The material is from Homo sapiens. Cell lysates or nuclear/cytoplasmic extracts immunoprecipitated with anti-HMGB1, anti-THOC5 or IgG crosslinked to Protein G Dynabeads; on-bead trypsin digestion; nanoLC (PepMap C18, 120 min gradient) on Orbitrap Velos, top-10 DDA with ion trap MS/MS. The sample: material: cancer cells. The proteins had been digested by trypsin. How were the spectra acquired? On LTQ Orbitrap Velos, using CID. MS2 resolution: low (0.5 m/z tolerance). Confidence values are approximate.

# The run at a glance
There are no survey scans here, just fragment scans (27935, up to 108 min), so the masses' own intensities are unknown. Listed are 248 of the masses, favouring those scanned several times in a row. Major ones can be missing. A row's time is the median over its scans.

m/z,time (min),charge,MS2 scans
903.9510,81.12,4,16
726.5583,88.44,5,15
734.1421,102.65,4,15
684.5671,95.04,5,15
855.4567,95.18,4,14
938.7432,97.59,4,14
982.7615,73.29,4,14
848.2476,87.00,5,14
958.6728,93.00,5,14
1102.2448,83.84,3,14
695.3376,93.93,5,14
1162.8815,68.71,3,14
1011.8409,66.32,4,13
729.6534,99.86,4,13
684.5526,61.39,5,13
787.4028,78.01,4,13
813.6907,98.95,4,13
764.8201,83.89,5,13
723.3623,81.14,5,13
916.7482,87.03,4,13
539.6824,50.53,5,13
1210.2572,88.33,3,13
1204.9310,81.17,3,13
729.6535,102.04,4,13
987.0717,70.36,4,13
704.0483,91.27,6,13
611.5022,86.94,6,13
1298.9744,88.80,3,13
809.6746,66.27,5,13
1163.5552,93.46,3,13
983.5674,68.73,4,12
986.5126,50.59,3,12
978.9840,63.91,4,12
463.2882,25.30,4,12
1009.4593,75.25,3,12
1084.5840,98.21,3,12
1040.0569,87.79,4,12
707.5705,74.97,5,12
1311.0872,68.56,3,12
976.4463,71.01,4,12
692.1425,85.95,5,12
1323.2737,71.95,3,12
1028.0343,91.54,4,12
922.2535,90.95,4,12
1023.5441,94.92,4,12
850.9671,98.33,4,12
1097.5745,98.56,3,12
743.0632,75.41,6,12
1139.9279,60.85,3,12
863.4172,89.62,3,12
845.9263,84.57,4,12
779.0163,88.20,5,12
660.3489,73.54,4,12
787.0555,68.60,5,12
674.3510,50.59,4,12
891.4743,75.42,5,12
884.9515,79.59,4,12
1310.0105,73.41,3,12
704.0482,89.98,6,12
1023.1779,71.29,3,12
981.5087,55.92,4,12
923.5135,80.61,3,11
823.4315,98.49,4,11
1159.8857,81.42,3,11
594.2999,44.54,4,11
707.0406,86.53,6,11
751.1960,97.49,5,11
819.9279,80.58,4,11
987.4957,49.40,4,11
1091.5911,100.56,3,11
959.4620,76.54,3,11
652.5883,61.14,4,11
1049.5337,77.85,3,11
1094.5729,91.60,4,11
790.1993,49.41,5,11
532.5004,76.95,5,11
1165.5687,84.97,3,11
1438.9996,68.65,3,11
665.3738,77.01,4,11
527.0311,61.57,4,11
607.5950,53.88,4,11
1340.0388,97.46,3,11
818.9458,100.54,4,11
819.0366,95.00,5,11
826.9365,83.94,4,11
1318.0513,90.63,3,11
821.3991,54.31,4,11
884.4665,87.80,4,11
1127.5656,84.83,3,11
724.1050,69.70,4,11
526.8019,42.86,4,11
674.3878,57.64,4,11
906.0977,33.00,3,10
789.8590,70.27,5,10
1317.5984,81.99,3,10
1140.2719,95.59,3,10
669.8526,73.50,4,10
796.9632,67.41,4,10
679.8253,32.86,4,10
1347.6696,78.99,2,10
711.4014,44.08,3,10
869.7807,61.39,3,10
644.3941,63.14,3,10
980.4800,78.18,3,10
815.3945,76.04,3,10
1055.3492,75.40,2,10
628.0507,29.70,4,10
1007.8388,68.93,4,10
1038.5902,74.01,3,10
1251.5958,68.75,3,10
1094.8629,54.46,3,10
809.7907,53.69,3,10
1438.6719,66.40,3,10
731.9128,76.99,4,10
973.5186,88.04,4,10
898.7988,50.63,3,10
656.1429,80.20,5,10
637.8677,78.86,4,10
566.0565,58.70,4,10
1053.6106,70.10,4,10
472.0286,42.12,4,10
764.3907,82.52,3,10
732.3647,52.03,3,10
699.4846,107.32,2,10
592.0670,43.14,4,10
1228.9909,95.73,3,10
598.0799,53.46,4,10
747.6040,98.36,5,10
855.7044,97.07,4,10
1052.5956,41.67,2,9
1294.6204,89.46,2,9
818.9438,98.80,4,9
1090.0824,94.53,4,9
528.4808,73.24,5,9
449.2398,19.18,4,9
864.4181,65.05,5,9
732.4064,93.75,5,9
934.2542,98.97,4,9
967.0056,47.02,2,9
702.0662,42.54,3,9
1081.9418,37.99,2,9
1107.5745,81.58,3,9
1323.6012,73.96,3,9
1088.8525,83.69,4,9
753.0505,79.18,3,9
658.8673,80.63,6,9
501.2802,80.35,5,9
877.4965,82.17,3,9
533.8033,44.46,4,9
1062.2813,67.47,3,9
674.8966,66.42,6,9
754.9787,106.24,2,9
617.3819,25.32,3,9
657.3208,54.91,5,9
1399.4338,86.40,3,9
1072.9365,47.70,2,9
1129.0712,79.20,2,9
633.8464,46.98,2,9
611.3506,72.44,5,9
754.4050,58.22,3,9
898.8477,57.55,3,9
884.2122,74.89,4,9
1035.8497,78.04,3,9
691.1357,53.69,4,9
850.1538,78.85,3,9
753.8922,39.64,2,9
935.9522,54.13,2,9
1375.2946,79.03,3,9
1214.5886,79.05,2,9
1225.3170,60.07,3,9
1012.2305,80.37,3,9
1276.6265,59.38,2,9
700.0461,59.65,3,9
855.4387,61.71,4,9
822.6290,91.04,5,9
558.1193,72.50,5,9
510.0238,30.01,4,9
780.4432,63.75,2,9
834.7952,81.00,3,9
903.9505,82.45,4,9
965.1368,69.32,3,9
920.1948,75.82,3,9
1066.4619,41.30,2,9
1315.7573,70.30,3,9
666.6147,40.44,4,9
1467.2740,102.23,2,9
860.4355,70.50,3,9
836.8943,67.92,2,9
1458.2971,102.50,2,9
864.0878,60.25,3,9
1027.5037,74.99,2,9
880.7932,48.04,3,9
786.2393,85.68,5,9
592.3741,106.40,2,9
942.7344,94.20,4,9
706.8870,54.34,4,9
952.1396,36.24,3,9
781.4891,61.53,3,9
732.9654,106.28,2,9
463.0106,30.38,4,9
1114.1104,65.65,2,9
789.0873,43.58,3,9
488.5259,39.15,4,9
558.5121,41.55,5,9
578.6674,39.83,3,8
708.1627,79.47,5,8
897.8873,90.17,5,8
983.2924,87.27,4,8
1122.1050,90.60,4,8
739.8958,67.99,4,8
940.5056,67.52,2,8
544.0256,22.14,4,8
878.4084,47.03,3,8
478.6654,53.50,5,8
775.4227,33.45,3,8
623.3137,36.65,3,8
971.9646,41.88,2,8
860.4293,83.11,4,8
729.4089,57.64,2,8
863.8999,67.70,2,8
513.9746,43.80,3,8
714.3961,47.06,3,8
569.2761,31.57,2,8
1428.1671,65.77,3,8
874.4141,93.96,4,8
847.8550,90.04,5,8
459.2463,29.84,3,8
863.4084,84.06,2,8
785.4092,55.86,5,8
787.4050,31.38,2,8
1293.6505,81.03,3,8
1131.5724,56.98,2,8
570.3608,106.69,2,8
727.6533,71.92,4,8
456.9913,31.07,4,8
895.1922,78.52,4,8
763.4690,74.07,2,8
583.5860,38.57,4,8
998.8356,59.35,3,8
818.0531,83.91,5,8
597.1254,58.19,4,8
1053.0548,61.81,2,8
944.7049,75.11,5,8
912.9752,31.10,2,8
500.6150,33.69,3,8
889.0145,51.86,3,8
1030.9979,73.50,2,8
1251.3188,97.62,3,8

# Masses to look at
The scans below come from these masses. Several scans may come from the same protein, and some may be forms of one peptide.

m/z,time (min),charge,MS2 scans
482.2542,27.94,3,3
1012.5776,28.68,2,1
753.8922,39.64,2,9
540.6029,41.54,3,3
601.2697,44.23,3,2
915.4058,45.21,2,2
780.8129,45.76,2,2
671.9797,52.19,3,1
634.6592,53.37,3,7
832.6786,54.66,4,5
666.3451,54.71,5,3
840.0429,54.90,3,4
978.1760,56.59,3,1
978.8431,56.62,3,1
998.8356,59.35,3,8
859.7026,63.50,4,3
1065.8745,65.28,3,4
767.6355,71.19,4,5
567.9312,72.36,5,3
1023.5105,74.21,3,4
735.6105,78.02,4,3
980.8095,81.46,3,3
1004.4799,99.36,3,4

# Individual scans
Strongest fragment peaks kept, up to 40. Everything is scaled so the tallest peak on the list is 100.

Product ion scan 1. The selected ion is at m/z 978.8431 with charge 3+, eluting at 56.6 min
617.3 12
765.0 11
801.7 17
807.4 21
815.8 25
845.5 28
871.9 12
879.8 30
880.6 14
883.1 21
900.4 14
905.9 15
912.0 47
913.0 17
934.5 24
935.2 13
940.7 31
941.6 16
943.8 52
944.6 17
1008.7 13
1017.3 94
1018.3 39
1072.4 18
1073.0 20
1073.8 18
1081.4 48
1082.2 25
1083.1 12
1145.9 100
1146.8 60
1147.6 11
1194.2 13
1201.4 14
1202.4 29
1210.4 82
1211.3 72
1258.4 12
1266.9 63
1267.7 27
ID: ISSLLEEQFQQGKLLACIASRPGQCGR via the M+2 peak, fairly high
Protein: Small ribosomal subunit protein eS8 (RPS8, P62241)
Peak annotations: 617.3 is y6, 801.7 is b14^2, 815.8 is y16^2, 879.8 is y17^2, 900.4 is b8, 940.7 is y26^3, 943.8 is y18^2, 1017.3 is y19^2, 1081.4 is y20^2, 1145.9 is y21^2, 1210.4 is y22^2, 1266.9 is y23^2

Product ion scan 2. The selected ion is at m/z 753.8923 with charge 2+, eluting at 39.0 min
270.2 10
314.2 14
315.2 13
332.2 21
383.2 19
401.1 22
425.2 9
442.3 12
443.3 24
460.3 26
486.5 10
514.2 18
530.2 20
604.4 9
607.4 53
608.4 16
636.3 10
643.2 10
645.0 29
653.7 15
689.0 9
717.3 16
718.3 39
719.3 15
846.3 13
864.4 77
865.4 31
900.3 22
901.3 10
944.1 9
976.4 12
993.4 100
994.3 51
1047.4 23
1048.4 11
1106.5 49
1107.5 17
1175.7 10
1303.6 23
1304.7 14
ID: ISSLLEEQFQQGK, high
Protein: Small ribosomal subunit protein eS8 (RPS8, P62241)
Peak annotations: 270.2 is b3-18, 314.2 is y3-18, 332.2 is y3, 383.2 is b4-18, 401.1 is b4, 443.3 is y4-17, 460.3 is y4, 514.2 is b5, 607.4 is y5, 608.4 is y5 iso1, 643.2 is b6, 645.0 is y11-18^2, 653.7 is y11^2, 718.3 is y6-17, 719.3 is y6-17 iso1, 846.3 is y7-18, 864.4 is y7, 865.4 is y7 iso1, 900.3 is b8, 901.3 is b8 iso1, 976.4 is y8-17, 993.4 is y8, 994.3 is y8 iso1, 1047.4 is b9, 1048.4 is b9 iso1, 1106.5 is y9, 1107.5 is y9 iso1, 1175.7 is b10, 1303.6 is b11, 1304.7 is b11 iso1

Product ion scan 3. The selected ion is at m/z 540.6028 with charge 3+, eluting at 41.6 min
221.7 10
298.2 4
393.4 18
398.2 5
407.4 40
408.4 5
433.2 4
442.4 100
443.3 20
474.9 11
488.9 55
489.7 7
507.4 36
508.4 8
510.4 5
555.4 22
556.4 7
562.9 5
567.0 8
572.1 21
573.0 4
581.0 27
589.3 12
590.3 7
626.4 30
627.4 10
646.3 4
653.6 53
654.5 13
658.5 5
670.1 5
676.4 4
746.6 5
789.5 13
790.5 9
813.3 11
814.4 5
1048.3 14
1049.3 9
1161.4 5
ID: QWYESHYALPLGR, high
Protein: Small ribosomal subunit protein eS8 (RPS8, P62241)
Peak annotations: 221.7 is y4^2, 298.2 is b2-17, 407.4 is b6-18^2, 442.4 is y4, 443.3 is y4 iso1, 488.9 is b7-18^2, 507.4 is y9^2, 555.4 is y5, 556.4 is y5 iso1, 562.9 is y10-18^2, 572.1 is y10^2, 581.0 is b9-18^2, 589.3 is b4-18, 626.4 is y6, 627.4 is y6 iso1, 653.6 is y11^2, 676.4 is b5-18, 746.6 is y12^2, 789.5 is y7, 813.3 is b6-18

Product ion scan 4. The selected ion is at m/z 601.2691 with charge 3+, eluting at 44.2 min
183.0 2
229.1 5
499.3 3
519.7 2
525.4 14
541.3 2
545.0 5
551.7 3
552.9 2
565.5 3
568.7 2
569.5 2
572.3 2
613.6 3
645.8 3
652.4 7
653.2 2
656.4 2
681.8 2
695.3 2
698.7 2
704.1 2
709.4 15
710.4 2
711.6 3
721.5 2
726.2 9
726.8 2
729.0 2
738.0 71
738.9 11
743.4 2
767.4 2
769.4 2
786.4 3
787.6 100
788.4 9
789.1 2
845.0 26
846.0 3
ID: LDVGNFSWGSECCTRK, fairly high
Protein: Small ribosomal subunit protein eS8 (RPS8, P62241)
Peak annotations: 229.1 is b2, 499.3 is b5, 525.4 is y14^3, 652.4 is y11^2, 709.4 is y12^2, 738.0 is y13^2, 787.6 is y14^2, 845.0 is y15^2

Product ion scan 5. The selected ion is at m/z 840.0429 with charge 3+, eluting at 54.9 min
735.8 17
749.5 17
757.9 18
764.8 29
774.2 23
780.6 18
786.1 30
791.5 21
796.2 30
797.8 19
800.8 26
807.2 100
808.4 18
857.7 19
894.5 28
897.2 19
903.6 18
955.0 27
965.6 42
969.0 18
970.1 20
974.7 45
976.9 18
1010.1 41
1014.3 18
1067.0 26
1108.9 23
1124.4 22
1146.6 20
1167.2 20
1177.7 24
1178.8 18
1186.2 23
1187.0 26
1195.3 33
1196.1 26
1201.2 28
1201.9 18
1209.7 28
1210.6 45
ID: unidentified

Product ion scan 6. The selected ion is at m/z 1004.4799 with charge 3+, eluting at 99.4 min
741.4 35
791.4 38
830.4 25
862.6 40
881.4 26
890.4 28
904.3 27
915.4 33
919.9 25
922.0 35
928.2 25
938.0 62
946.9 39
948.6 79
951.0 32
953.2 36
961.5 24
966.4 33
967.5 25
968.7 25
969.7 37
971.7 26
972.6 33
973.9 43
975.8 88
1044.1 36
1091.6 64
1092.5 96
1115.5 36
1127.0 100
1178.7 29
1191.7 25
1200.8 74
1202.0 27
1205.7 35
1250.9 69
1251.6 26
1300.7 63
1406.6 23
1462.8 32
ID: [+42.0106]-AQGLVTFADVAIDFSQEEWACLNSAQR, fairly high
Protein: Zinc finger protein 331 (ZNF331, Q9NQX6)
Peak annotations: 791.4 is y7, 830.4 is b8, 862.6 is y8, 1091.6 is y19^2, 1115.5 is b11, 1127.0 is y20^2, 1191.7 is y21-18^2, 1200.8 is y21^2, 1251.6 is y22^2, 1300.7 is y23^2

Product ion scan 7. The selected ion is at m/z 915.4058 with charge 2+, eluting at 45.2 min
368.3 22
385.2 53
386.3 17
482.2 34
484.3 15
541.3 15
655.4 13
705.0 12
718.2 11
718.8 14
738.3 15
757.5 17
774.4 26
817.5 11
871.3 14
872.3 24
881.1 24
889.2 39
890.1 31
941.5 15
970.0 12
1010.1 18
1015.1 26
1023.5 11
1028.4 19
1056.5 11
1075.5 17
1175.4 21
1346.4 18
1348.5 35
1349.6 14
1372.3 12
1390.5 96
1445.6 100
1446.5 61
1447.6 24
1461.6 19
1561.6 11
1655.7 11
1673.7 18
ID: RLDVGNFSWGSECCTR, fairly high
Protein: Small ribosomal subunit protein eS8 (RPS8, P62241)
Peak annotations: 368.3 is b3-17, 385.2 is b3, 386.3 is b3 iso1, 482.2 is y4, 484.3 is b4, 541.3 is b5, 655.4 is b6, 738.3 is y7-17, 774.4 is a7, 941.5 is y8, 1028.4 is y9, 1075.5 is b9, 1175.4 is y10, 1346.4 is y12, 1348.5 is b12, 1349.6 is b12 iso1, 1445.6 is y13, 1446.5 is y13 iso1, 1655.7 is b15, 1673.7 is y15

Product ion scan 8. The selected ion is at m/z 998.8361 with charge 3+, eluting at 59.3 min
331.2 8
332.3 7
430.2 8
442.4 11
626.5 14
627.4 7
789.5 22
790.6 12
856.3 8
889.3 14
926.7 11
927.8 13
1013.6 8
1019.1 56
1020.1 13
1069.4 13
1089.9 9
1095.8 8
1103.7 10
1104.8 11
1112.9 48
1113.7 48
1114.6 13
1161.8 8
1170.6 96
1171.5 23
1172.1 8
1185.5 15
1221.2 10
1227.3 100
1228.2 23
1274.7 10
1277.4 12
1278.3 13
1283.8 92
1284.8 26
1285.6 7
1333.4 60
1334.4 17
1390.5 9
Relative to scan 3, this peptide measures about 1374.70 Da heavier. Shared peaks include scan 3's y4, y6 and y7.
ID: NCIVLIDSTPYRQWYESHYALPLGR, fairly high
Protein: Small ribosomal subunit protein eS8 (RPS8, P62241)
Peak annotations: 331.2 is b3, 430.2 is b4, 442.4 is y4, 626.5 is y6, 627.4 is y6 iso1, 789.5 is y7, 790.6 is y7 iso1, 926.7 is y8, 1013.6 is y9, 1069.4 is y17^2, 1103.7 is b18^2 or y18-18^2, 1112.9 is y18^2, 1185.5 is b19^2, 1277.4 is b21^2

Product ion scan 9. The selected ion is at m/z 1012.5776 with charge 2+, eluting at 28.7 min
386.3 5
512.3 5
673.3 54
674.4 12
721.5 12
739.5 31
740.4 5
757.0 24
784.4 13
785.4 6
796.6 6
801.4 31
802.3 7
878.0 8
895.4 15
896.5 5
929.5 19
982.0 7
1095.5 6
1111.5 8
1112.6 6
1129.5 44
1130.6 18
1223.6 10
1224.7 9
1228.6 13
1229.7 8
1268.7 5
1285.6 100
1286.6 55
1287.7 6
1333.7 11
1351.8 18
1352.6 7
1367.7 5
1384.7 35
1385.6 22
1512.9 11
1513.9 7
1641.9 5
ID: GIVLEKVGVEAKQP(ox)NSAIR, medium
Protein: Small ribosomal subunit protein uS12 (RPS23, P62266), if the peptide is right
Peak annotations: 512.3 is b5, 673.3 is y6, 674.4 is y6 iso1, 721.5 is b7-18, 739.5 is b7, 740.4 is b7 iso1, 757.0 is y14^2, 784.4 is y7-17, 785.4 is y7-17 iso1, 796.6 is b8, 801.4 is y7, 802.3 is y7 iso1, 878.0 is y16^2, 895.4 is b9, 896.5 is b9 iso1, 929.5 is y8, 1095.5 is b11, 1111.5 is y10-18, 1112.6 is y10-18 iso1, 1129.5 is y10, 1130.6 is y10 iso1, 1223.6 is b12, 1224.7 is b12 iso1, 1228.6 is y11, 1229.7 is y11 iso1, 1268.7 is y12-17, 1285.6 is y12, 1286.6 is y12 iso1, 1333.7 is b13-18, 1351.8 is b13, 1352.6 is b13 iso1, 1367.7 is y13-17, 1384.7 is y13, 1385.6 is y13 iso1, 1512.9 is y14, 1513.9 is y14 iso1, 1641.9 is y15

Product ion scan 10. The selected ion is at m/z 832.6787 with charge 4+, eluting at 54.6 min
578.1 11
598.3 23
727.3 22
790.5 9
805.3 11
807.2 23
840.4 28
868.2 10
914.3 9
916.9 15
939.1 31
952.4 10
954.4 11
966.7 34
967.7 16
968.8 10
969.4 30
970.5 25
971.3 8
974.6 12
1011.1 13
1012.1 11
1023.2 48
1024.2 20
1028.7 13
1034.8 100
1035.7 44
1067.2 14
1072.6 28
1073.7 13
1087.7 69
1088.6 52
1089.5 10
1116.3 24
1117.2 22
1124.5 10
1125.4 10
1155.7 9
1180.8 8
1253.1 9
ID: LLACIASRPGQCGRADGYVLEGKELEFYLR, fairly high
Protein: Small ribosomal subunit protein eS8 (RPS8, P62241)
Peak annotations: 598.3 is y4, 727.3 is y5, 807.2 is b16^2, 840.4 is y6, 916.9 is b18^2, 939.1 is y25^3, 952.4 is y7-17, 966.7 is b19^2, 969.4 is y7, 1011.1 is y27^3, 1023.2 is b20^2, 1034.8 is y28^3, 1087.7 is b21^2, 1116.3 is b22^2

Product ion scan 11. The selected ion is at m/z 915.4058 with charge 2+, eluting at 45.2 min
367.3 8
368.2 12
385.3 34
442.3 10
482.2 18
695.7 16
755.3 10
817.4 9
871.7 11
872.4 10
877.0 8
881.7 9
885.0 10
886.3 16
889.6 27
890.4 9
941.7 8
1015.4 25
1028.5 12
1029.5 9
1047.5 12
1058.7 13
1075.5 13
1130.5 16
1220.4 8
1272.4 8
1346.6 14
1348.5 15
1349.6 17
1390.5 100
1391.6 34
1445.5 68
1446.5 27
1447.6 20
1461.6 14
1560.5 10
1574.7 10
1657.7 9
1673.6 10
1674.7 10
Same precursor as scan 7 and at about the same time. Recurring here: that scan's b3, b9, y4, y9, y12, y13 and y15.
ID: RLDVGNFSWGSECCTR, fairly high
Protein: Small ribosomal subunit protein eS8 (RPS8, P62241)
Peak annotations: 367.3 is b3-18, 368.2 is b3-17, 385.3 is b3, 482.2 is y4, 755.3 is y7, 889.6 is b8, 890.4 is b8 iso1, 1028.5 is y9, 1029.5 is y9 iso1, 1075.5 is b9, 1272.4 is y11-17, 1346.6 is y12, 1445.5 is y13, 1446.5 is y13 iso1, 1560.5 is y14, 1673.6 is y15, 1674.7 is y15 iso1

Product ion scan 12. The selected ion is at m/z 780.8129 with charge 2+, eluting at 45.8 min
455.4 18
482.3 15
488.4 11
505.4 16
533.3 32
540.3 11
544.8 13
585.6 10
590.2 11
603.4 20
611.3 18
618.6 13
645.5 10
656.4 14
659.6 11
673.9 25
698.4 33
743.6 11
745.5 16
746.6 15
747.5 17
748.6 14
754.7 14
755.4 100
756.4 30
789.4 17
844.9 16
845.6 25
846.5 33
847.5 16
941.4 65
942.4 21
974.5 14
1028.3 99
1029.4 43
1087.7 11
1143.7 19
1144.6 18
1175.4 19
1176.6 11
Against scan 7, the neutral mass is about 269.19 Da lighter. The peaks in common include scan 7's y4, y8, y9 and y10.
ID: DVGNFSWGSECCTR, fairly high
Protein: Small ribosomal subunit protein eS8 (RPS8, P62241)
Peak annotations: 482.3 is y4, 505.4 is a5, 533.3 is b5, 603.4 is b6-17, 611.3 is y5, 645.5 is y11^2, 673.9 is y12^2, 698.4 is y6, 755.4 is y7, 756.4 is y7 iso1, 789.4 is b7-17, 846.5 is b8-17, 847.5 is b8-17 iso1, 941.4 is y8, 942.4 is y8 iso1, 1028.3 is y9, 1029.4 is y9 iso1, 1175.4 is y10

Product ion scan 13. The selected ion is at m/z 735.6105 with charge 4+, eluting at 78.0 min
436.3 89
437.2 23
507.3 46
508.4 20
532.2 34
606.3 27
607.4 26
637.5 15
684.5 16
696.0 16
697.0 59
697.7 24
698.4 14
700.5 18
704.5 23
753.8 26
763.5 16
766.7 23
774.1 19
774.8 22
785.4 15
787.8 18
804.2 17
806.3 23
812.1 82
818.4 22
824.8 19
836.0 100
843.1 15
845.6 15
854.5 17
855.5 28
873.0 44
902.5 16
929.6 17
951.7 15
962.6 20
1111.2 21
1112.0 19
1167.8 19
ID: ITAFVPNDGCLNFIEENDEVLVAGFGR, low
Protein: Small ribosomal subunit protein uS12 (RPS23, P62266), if the peptide is right
Peak annotations: 436.3 is y4, 437.2 is y4 iso1, 507.3 is y5, 508.4 is y5 iso1, 532.2 is b5, 606.3 is y6, 697.0 is b13^2, 774.8 is y14^2, 818.4 is y8, 1111.2 is b20^2, 1167.8 is b21^2

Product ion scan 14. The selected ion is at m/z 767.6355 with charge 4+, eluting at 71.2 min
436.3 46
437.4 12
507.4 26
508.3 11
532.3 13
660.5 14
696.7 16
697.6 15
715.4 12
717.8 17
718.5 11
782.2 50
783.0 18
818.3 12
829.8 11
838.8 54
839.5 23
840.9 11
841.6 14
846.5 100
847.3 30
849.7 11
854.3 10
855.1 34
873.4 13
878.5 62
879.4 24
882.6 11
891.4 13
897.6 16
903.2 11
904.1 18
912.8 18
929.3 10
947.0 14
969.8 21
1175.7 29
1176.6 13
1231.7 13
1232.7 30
ID: unassigned

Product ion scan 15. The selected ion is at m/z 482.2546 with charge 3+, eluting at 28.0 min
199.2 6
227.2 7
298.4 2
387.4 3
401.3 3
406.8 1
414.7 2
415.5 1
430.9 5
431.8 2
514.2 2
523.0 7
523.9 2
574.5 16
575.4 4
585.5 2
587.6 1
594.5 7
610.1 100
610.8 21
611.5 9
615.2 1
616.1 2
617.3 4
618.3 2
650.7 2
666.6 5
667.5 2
ID: LLACIASRPGQCGR, fairly high
Protein: Small ribosomal subunit protein eS8 (RPS8, P62241)
Peak annotations: 199.2 is a2, 227.2 is b2, 387.4 is y7^2, 401.3 is b4, 414.7 is b8^2, 430.9 is y8^2, 523.0 is y10^2, 574.5 is y11^2, 610.1 is y12^2, 617.3 is y6, 618.3 is y6 iso1, 666.6 is y13^2

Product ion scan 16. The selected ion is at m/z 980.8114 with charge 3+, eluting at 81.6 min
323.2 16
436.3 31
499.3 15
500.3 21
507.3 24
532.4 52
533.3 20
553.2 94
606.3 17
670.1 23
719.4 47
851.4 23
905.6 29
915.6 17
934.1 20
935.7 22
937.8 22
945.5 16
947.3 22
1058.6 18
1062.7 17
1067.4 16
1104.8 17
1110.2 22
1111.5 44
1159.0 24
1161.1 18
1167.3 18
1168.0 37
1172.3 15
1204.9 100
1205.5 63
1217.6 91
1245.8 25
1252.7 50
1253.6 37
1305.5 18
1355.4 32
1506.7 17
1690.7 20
ID: ITAFVPNDGCLN[+0.9840]FIEENDEVLVAGFGR, low / ITAFVPN[+0.9840]DGCLNFIEENDEVLVAGFGR, very low / ITAFVPNDGCLNFIEEN[+0.9840]DEVLVAGFGR, very low
Same sequence; the site is what is uncertain.
Protein: Small ribosomal subunit protein uS12 (RPS23, P62266), if the peptide is right
Peak annotations (first sequence): 436.3 is y4, 507.3 is y5, 532.4 is b5, 533.3 is b5 iso1, 606.3 is y6, 719.4 is y7, 905.6 is y16^2, 1062.7 is y10, 1111.5 is b20^2, 1159.0 is b21-18^2, 1168.0 is b21^2, 1204.9 is y22^2, 1217.6 is b22^2, 1245.8 is y23-18^2, 1355.4 is b25^2, 1506.7 is b14

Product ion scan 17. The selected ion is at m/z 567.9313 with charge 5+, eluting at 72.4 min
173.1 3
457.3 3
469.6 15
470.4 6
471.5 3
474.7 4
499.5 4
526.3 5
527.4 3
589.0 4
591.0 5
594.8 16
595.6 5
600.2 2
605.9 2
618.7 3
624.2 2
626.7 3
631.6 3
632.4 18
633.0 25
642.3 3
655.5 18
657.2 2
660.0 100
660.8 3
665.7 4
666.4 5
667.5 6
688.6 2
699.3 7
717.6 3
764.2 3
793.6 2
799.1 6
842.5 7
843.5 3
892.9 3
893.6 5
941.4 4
ID: SILKLDGDVLMKDVQEIATVVVPKPK, fairly high
Protein: Protein LLP homolog (LLPH, Q9BRT6)
Peak annotations: 173.1 is a2, 469.6 is y9^2 or y4, 594.8 is y16^3, 632.4 is y17^3, 667.5 is y6, 842.5 is b8, 843.5 is b8 iso1, 941.4 is b9

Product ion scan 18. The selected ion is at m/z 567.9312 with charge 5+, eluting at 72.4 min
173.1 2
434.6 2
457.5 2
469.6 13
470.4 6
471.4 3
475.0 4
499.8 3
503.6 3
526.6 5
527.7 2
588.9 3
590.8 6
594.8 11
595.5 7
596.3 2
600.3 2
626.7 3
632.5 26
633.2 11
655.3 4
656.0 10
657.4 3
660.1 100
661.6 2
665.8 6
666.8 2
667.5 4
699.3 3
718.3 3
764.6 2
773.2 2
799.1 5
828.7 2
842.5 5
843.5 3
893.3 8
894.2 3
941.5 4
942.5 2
Same precursor as scan 17 and at about the same time. Shared peaks include that scan's b8, b9, y6, y16^3 and y17^3.
ID: SILKLDGDVLMKDVQEIATVVVPKPK, fairly high
Protein: Protein LLP homolog (LLPH, Q9BRT6)
Peak annotations: 173.1 is a2, 469.6 is y4 or y9^2, 526.6 is y10^2, 594.8 is y16^3, 632.5 is y17^3, 667.5 is y6, 764.6 is b14^2, 828.7 is b15^2, 842.5 is b8, 843.5 is b8 iso1, 893.3 is b16^2, 941.5 is b9, 942.5 is b9 iso1

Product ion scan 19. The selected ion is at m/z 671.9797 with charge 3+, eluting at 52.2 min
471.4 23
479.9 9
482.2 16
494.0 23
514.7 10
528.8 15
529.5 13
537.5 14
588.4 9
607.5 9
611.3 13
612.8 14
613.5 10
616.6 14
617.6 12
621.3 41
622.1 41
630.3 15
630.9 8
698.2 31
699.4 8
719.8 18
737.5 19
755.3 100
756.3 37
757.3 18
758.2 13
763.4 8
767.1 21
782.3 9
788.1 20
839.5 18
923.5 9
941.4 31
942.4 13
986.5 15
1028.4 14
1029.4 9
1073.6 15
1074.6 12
Against scan 7, the neutral mass is about 184.12 Da heavier. Shared peaks include scan 7's y4, y8 and y9. Shifted by that mass: scan 7's b6 to 839.5 (b8 here).
ID: ALRLDVGNFSWGSECCTR, fairly high
Protein: Small ribosomal subunit protein eS8 (RPS8, P62241)
Peak annotations: 471.4 is y8^2, 482.2 is y4, 494.0 is b9^2, 514.7 is y9^2, 537.5 is b10^2, 588.4 is y10^2, 611.3 is y5, 621.3 is b11-18^2, 630.3 is b11^2, 698.2 is y6, 699.4 is y6 iso1, 755.3 is y7, 756.3 is y7 iso1, 767.1 is b14^2, 839.5 is b8, 941.4 is y8, 942.4 is y8 iso1, 986.5 is b9, 1028.4 is y9, 1029.4 is y9 iso1, 1073.6 is b10, 1074.6 is b10 iso1

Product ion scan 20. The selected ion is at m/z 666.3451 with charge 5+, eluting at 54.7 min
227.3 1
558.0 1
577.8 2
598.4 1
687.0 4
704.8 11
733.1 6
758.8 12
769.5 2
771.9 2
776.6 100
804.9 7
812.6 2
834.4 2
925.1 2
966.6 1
ID: LLACIASRPGQCGRADGYVLEGKELEFYLR, low
Protein: Small ribosomal subunit protein eS8 (RPS8, P62241), if the peptide is right
Peak annotations: 227.3 is b2, 598.4 is y4, 687.0 is y17^3, 704.8 is b14-18^2, 834.4 is y22^3

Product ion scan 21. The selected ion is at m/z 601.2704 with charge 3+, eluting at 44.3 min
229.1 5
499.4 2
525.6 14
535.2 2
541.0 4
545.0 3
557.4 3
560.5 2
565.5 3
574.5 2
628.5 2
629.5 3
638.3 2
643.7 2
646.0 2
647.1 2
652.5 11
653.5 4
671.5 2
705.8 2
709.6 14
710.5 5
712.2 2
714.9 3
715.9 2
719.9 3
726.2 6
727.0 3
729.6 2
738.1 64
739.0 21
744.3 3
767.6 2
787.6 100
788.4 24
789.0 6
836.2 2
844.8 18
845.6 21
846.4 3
Same precursor as scan 4 and at about the same time. Recurring here: scan 4's b2, b5, y11^2, y12^2, y13^2, y14^2, y14^3 and y15^2.
ID: LDVGNFSWGSECCTRK, fairly high
Protein: Small ribosomal subunit protein eS8 (RPS8, P62241)
Peak annotations: 229.1 is b2, 499.4 is b5, 525.6 is y14^3, 535.2 is y9^2, 652.5 is y11^2, 709.6 is y12^2, 738.1 is y13^2, 787.6 is y14^2, 844.8 is y15^2

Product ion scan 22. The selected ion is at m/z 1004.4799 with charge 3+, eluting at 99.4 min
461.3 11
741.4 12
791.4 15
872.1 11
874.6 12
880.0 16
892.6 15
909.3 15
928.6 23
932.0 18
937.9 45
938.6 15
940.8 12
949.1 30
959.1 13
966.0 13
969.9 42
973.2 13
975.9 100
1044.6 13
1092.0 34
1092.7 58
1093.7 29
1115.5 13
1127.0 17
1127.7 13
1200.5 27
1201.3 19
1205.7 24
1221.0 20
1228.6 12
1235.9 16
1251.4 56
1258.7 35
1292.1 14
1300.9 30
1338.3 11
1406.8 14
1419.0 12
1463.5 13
Same precursor as scan 6 and at about the same time. The peaks in common include scan 6's b11, y7, y20^2, y21^2, y22^2 and y23^2.
ID: [+42.0106]-AQGLVTFADVAIDFSQEEWACLNSAQR, fairly high
Protein: Zinc finger protein 331 (ZNF331, Q9NQX6)
Peak annotations: 461.3 is y4, 741.4 is b7-18, 791.4 is y7, 892.6 is y15^2, 949.1 is y16^2, 1044.6 is b10, 1115.5 is b11, 1127.0 is y20^2, 1200.5 is y21^2, 1228.6 is b12, 1251.4 is y22^2, 1300.9 is y23^2, 1419.0 is b26^2

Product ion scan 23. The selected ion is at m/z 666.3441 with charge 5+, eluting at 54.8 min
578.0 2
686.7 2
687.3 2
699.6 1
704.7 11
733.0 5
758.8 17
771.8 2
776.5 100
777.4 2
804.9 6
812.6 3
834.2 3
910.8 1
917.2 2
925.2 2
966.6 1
ID: LLACIASRPGQCGRADGYVLEGKELEFYLR, low
Protein: Small ribosomal subunit protein eS8 (RPS8, P62241), if the peptide is right
Peak annotations: 704.7 is b14-18^2, 834.2 is y22^3

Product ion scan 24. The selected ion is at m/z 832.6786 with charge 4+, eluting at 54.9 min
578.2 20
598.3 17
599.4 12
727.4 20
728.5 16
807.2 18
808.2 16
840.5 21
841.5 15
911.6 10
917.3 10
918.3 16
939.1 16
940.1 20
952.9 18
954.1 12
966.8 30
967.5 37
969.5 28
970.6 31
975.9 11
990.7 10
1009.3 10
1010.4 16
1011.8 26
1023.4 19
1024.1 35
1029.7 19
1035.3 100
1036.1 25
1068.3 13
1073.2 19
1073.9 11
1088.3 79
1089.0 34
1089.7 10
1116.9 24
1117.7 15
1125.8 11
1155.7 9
Same precursor as scan 10 and at about the same time. Recurring here: scan 10's b18^2, b19^2, b20^2, y4, y5, y6, y7 and y25^3.
ID: LLACIASRPGQCGRADGYVLEGKELEFYLR, fairly high
Protein: Small ribosomal subunit protein eS8 (RPS8, P62241)
Peak annotations: 598.3 is y4, 727.4 is y5, 807.2 is b16^2, 840.5 is y6, 917.3 is b18^2, 939.1 is y25^3, 966.8 is b19^2, 969.5 is y7, 1023.4 is b20^2, 1029.7 is y17^2

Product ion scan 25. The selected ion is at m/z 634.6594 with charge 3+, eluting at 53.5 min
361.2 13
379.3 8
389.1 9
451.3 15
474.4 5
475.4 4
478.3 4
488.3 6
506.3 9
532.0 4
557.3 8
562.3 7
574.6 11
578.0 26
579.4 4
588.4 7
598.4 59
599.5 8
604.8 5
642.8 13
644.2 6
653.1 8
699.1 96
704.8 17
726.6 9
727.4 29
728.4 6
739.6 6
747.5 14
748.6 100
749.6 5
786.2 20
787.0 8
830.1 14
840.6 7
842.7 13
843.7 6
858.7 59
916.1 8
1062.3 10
Compared with scan 24, this peptide measures about 1425.73 Da lighter. The peaks in common include scan 24's y4, y5 and y6.
ID: ADGYVLEGKELEFYLR, high
Protein: Small ribosomal subunit protein eS8 (RPS8, P62241)
Peak annotations: 451.3 is y3, 478.3 is a5, 488.3 is b5-18, 506.3 is b5, 532.0 is b10^2, 578.0 is y9^2, 579.4 is b11-18^2, 588.4 is b11^2, 598.4 is y4, 599.5 is y4 iso1, 642.8 is y10^2, 653.1 is b12^2, 699.1 is y11^2, 726.6 is b13^2, 727.4 is y5, 728.4 is y5 iso1, 739.6 is y12-18^2, 748.6 is y12^2, 830.1 is y13^2, 840.6 is y6, 858.7 is y14^2, 916.1 is y15^2

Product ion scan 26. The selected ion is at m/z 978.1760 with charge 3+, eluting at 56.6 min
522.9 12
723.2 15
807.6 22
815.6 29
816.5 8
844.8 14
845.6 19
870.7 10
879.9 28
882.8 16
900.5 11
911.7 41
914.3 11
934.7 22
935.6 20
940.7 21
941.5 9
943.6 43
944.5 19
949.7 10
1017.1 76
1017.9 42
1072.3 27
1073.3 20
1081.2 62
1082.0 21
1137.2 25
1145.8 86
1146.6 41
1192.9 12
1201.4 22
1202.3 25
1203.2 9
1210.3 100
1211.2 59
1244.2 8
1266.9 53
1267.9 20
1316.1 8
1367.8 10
ID: ISSLLEEQFQQGKLLACIASRPGQCGR, fairly high
Protein: Small ribosomal subunit protein eS8 (RPS8, P62241)
Peak annotations: 522.9 is y10^2, 723.2 is y14^2, 815.6 is y16^2, 844.8 is y23^3, 870.7 is y17-18^2, 879.9 is y17^2, 882.8 is y24^3, 900.5 is b8, 911.7 is y25^3, 934.7 is y18-18^2 or y26-18^3, 940.7 is y26^3, 943.6 is y18^2, 1017.1 is y19^2, 1081.2 is y20^2, 1145.8 is y21^2, 1210.3 is y22^2, 1266.9 is y23^2

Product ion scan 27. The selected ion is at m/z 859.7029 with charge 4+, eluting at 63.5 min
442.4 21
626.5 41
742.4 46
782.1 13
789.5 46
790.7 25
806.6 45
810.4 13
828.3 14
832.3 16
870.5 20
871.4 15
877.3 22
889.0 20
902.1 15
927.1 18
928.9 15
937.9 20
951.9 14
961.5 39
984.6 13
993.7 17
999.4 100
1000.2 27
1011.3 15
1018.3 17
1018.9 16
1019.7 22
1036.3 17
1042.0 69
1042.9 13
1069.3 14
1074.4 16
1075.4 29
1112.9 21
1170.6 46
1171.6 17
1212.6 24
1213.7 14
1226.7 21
Against scan 8, this peptide measures about 441.30 Da heavier. Shared peaks include that scan's y6, y7 and y18^2.
ID: TLVKNCIVLIDSTPYRQWYESHYALPLGR, fairly high
Protein: Small ribosomal subunit protein eS8 (RPS8, P62241)
Peak annotations: 442.4 is y4 or b4, 626.5 is y6, 742.4 is y18^3, 789.5 is y7, 790.7 is y7 iso1, 984.6 is b9, 1018.9 is y16^2, 1042.0 is y26^3, 1069.3 is y17^2 or b27^3, 1112.9 is y18^2, 1226.7 is y20^2

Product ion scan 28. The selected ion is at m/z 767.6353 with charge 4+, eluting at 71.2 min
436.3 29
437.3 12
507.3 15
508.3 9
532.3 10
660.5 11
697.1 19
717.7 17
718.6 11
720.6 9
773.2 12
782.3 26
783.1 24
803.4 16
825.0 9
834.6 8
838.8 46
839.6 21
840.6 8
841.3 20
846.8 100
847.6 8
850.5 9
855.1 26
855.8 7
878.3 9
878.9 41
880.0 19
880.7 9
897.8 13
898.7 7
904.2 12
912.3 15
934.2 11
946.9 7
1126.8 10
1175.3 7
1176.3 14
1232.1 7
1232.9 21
ID: no peptide assigned

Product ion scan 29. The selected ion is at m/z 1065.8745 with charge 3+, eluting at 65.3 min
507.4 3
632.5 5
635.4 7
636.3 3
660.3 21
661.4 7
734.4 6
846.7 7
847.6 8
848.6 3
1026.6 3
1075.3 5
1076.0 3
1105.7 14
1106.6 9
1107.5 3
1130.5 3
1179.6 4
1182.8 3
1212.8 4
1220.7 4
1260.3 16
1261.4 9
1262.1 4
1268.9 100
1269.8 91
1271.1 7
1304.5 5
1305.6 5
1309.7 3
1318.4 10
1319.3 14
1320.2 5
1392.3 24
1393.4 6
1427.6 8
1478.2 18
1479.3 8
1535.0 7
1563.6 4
ID: KITAFVPNDGCLNFIEENDEVLVAGFGRK, fairly high
Protein: Small ribosomal subunit protein uS12 (RPS23, P62266)
Peak annotations: 507.4 is y4, 632.5 is a6, 635.4 is y6, 636.3 is y6 iso1, 660.3 is b6, 661.4 is b6 iso1, 734.4 is y7, 847.6 is y8, 848.6 is y8 iso1, 1026.6 is b10-17, 1105.7 is y20^2, 1268.9 is y23^2, 1304.5 is y12, 1305.6 is y12 iso1, 1318.4 is y24^2, 1427.6 is y26^2, 1478.2 is y27^2

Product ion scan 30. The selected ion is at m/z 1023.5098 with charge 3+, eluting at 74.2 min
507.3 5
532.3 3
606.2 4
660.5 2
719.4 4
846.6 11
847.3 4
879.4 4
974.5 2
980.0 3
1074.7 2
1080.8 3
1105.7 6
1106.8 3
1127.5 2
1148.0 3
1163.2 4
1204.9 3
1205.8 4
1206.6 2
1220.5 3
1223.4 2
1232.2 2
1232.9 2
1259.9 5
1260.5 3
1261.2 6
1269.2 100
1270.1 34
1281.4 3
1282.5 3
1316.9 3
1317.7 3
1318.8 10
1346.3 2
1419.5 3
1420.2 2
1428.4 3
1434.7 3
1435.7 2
ID: no peptide assigned

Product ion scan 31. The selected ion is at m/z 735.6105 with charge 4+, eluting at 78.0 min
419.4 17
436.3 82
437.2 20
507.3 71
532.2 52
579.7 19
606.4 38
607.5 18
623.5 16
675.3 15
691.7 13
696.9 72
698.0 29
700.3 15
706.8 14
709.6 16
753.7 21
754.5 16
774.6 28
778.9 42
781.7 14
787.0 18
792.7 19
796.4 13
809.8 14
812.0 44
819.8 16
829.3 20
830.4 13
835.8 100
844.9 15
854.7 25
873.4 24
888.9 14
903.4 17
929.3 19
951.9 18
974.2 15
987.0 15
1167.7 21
ID: ITAFVPNDGCLNFIEENDEVLVAGFGR, low
Protein: Small ribosomal subunit protein uS12 (RPS23, P62266), if the peptide is right
Peak annotations: 436.3 is y4, 437.2 is y4 iso1, 507.3 is y5, 532.2 is b5, 606.4 is y6, 607.5 is y6 iso1, 696.9 is b13^2, 753.7 is b14^2, 774.6 is y14^2, 873.4 is b16-18^2, 1167.7 is b21^2

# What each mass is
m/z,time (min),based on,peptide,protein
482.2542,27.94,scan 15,LLACIASRPGQCGR,RPS8
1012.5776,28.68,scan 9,GIVLEKVGVEAKQP(ox)NSAIR (uncertain),"RPS23, if the peptide is right"
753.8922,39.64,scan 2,ISSLLEEQFQQGK,RPS8
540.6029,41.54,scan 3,QWYESHYALPLGR,RPS8
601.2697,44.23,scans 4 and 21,LDVGNFSWGSECCTRK,RPS8
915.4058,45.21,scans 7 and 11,RLDVGNFSWGSECCTR,RPS8
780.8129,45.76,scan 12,DVGNFSWGSECCTR,RPS8
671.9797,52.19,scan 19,ALRLDVGNFSWGSECCTR,RPS8
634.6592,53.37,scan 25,ADGYVLEGKELEFYLR,RPS8
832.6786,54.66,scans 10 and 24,LLACIASRPGQCGRADGYVLEGKELEFYLR,RPS8
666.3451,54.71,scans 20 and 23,LLACIASRPGQCGRADGYVLEGKELEFYLR (uncertain),"RPS8, if the peptide is right"
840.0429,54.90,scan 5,unknown,-
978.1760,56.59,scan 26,ISSLLEEQFQQGKLLACIASRPGQCGR,RPS8
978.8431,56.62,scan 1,ISSLLEEQFQQGKLLACIASRPGQCGR via the M+2 peak,RPS8
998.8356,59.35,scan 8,NCIVLIDSTPYRQWYESHYALPLGR,RPS8
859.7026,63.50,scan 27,TLVKNCIVLIDSTPYRQWYESHYALPLGR,RPS8
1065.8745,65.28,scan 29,KITAFVPNDGCLNFIEENDEVLVAGFGRK,RPS23
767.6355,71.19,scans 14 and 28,unknown,-
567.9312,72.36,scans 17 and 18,SILKLDGDVLMKDVQEIATVVVPKPK,LLPH
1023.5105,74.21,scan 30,unknown,-
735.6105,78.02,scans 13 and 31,ITAFVPNDGCLNFIEENDEVLVAGFGR (uncertain),"RPS23, if the peptide is right"
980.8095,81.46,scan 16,ITAFVPNDGCLN[+0.9840]FIEENDEVLVAGFGR (uncertain),"RPS23, if the peptide is right"
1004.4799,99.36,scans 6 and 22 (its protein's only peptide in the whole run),[+42.0106]-AQGLVTFADVAIDFSQEEWACLNSAQR,ZNF331 (rests on one peptide)

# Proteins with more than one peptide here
- Scans 1, 2, 3, 4, 7, 8, 10, 11, 12, 15, 19, 21, 24, 25, 26 and 27: 12 peptides of Small ribosomal subunit protein eS8 (RPS8, P62241). These scans cover residues 57-75, 95-123 and 158-200 of its 208 residues. Scans 20 and 23 may belong here too.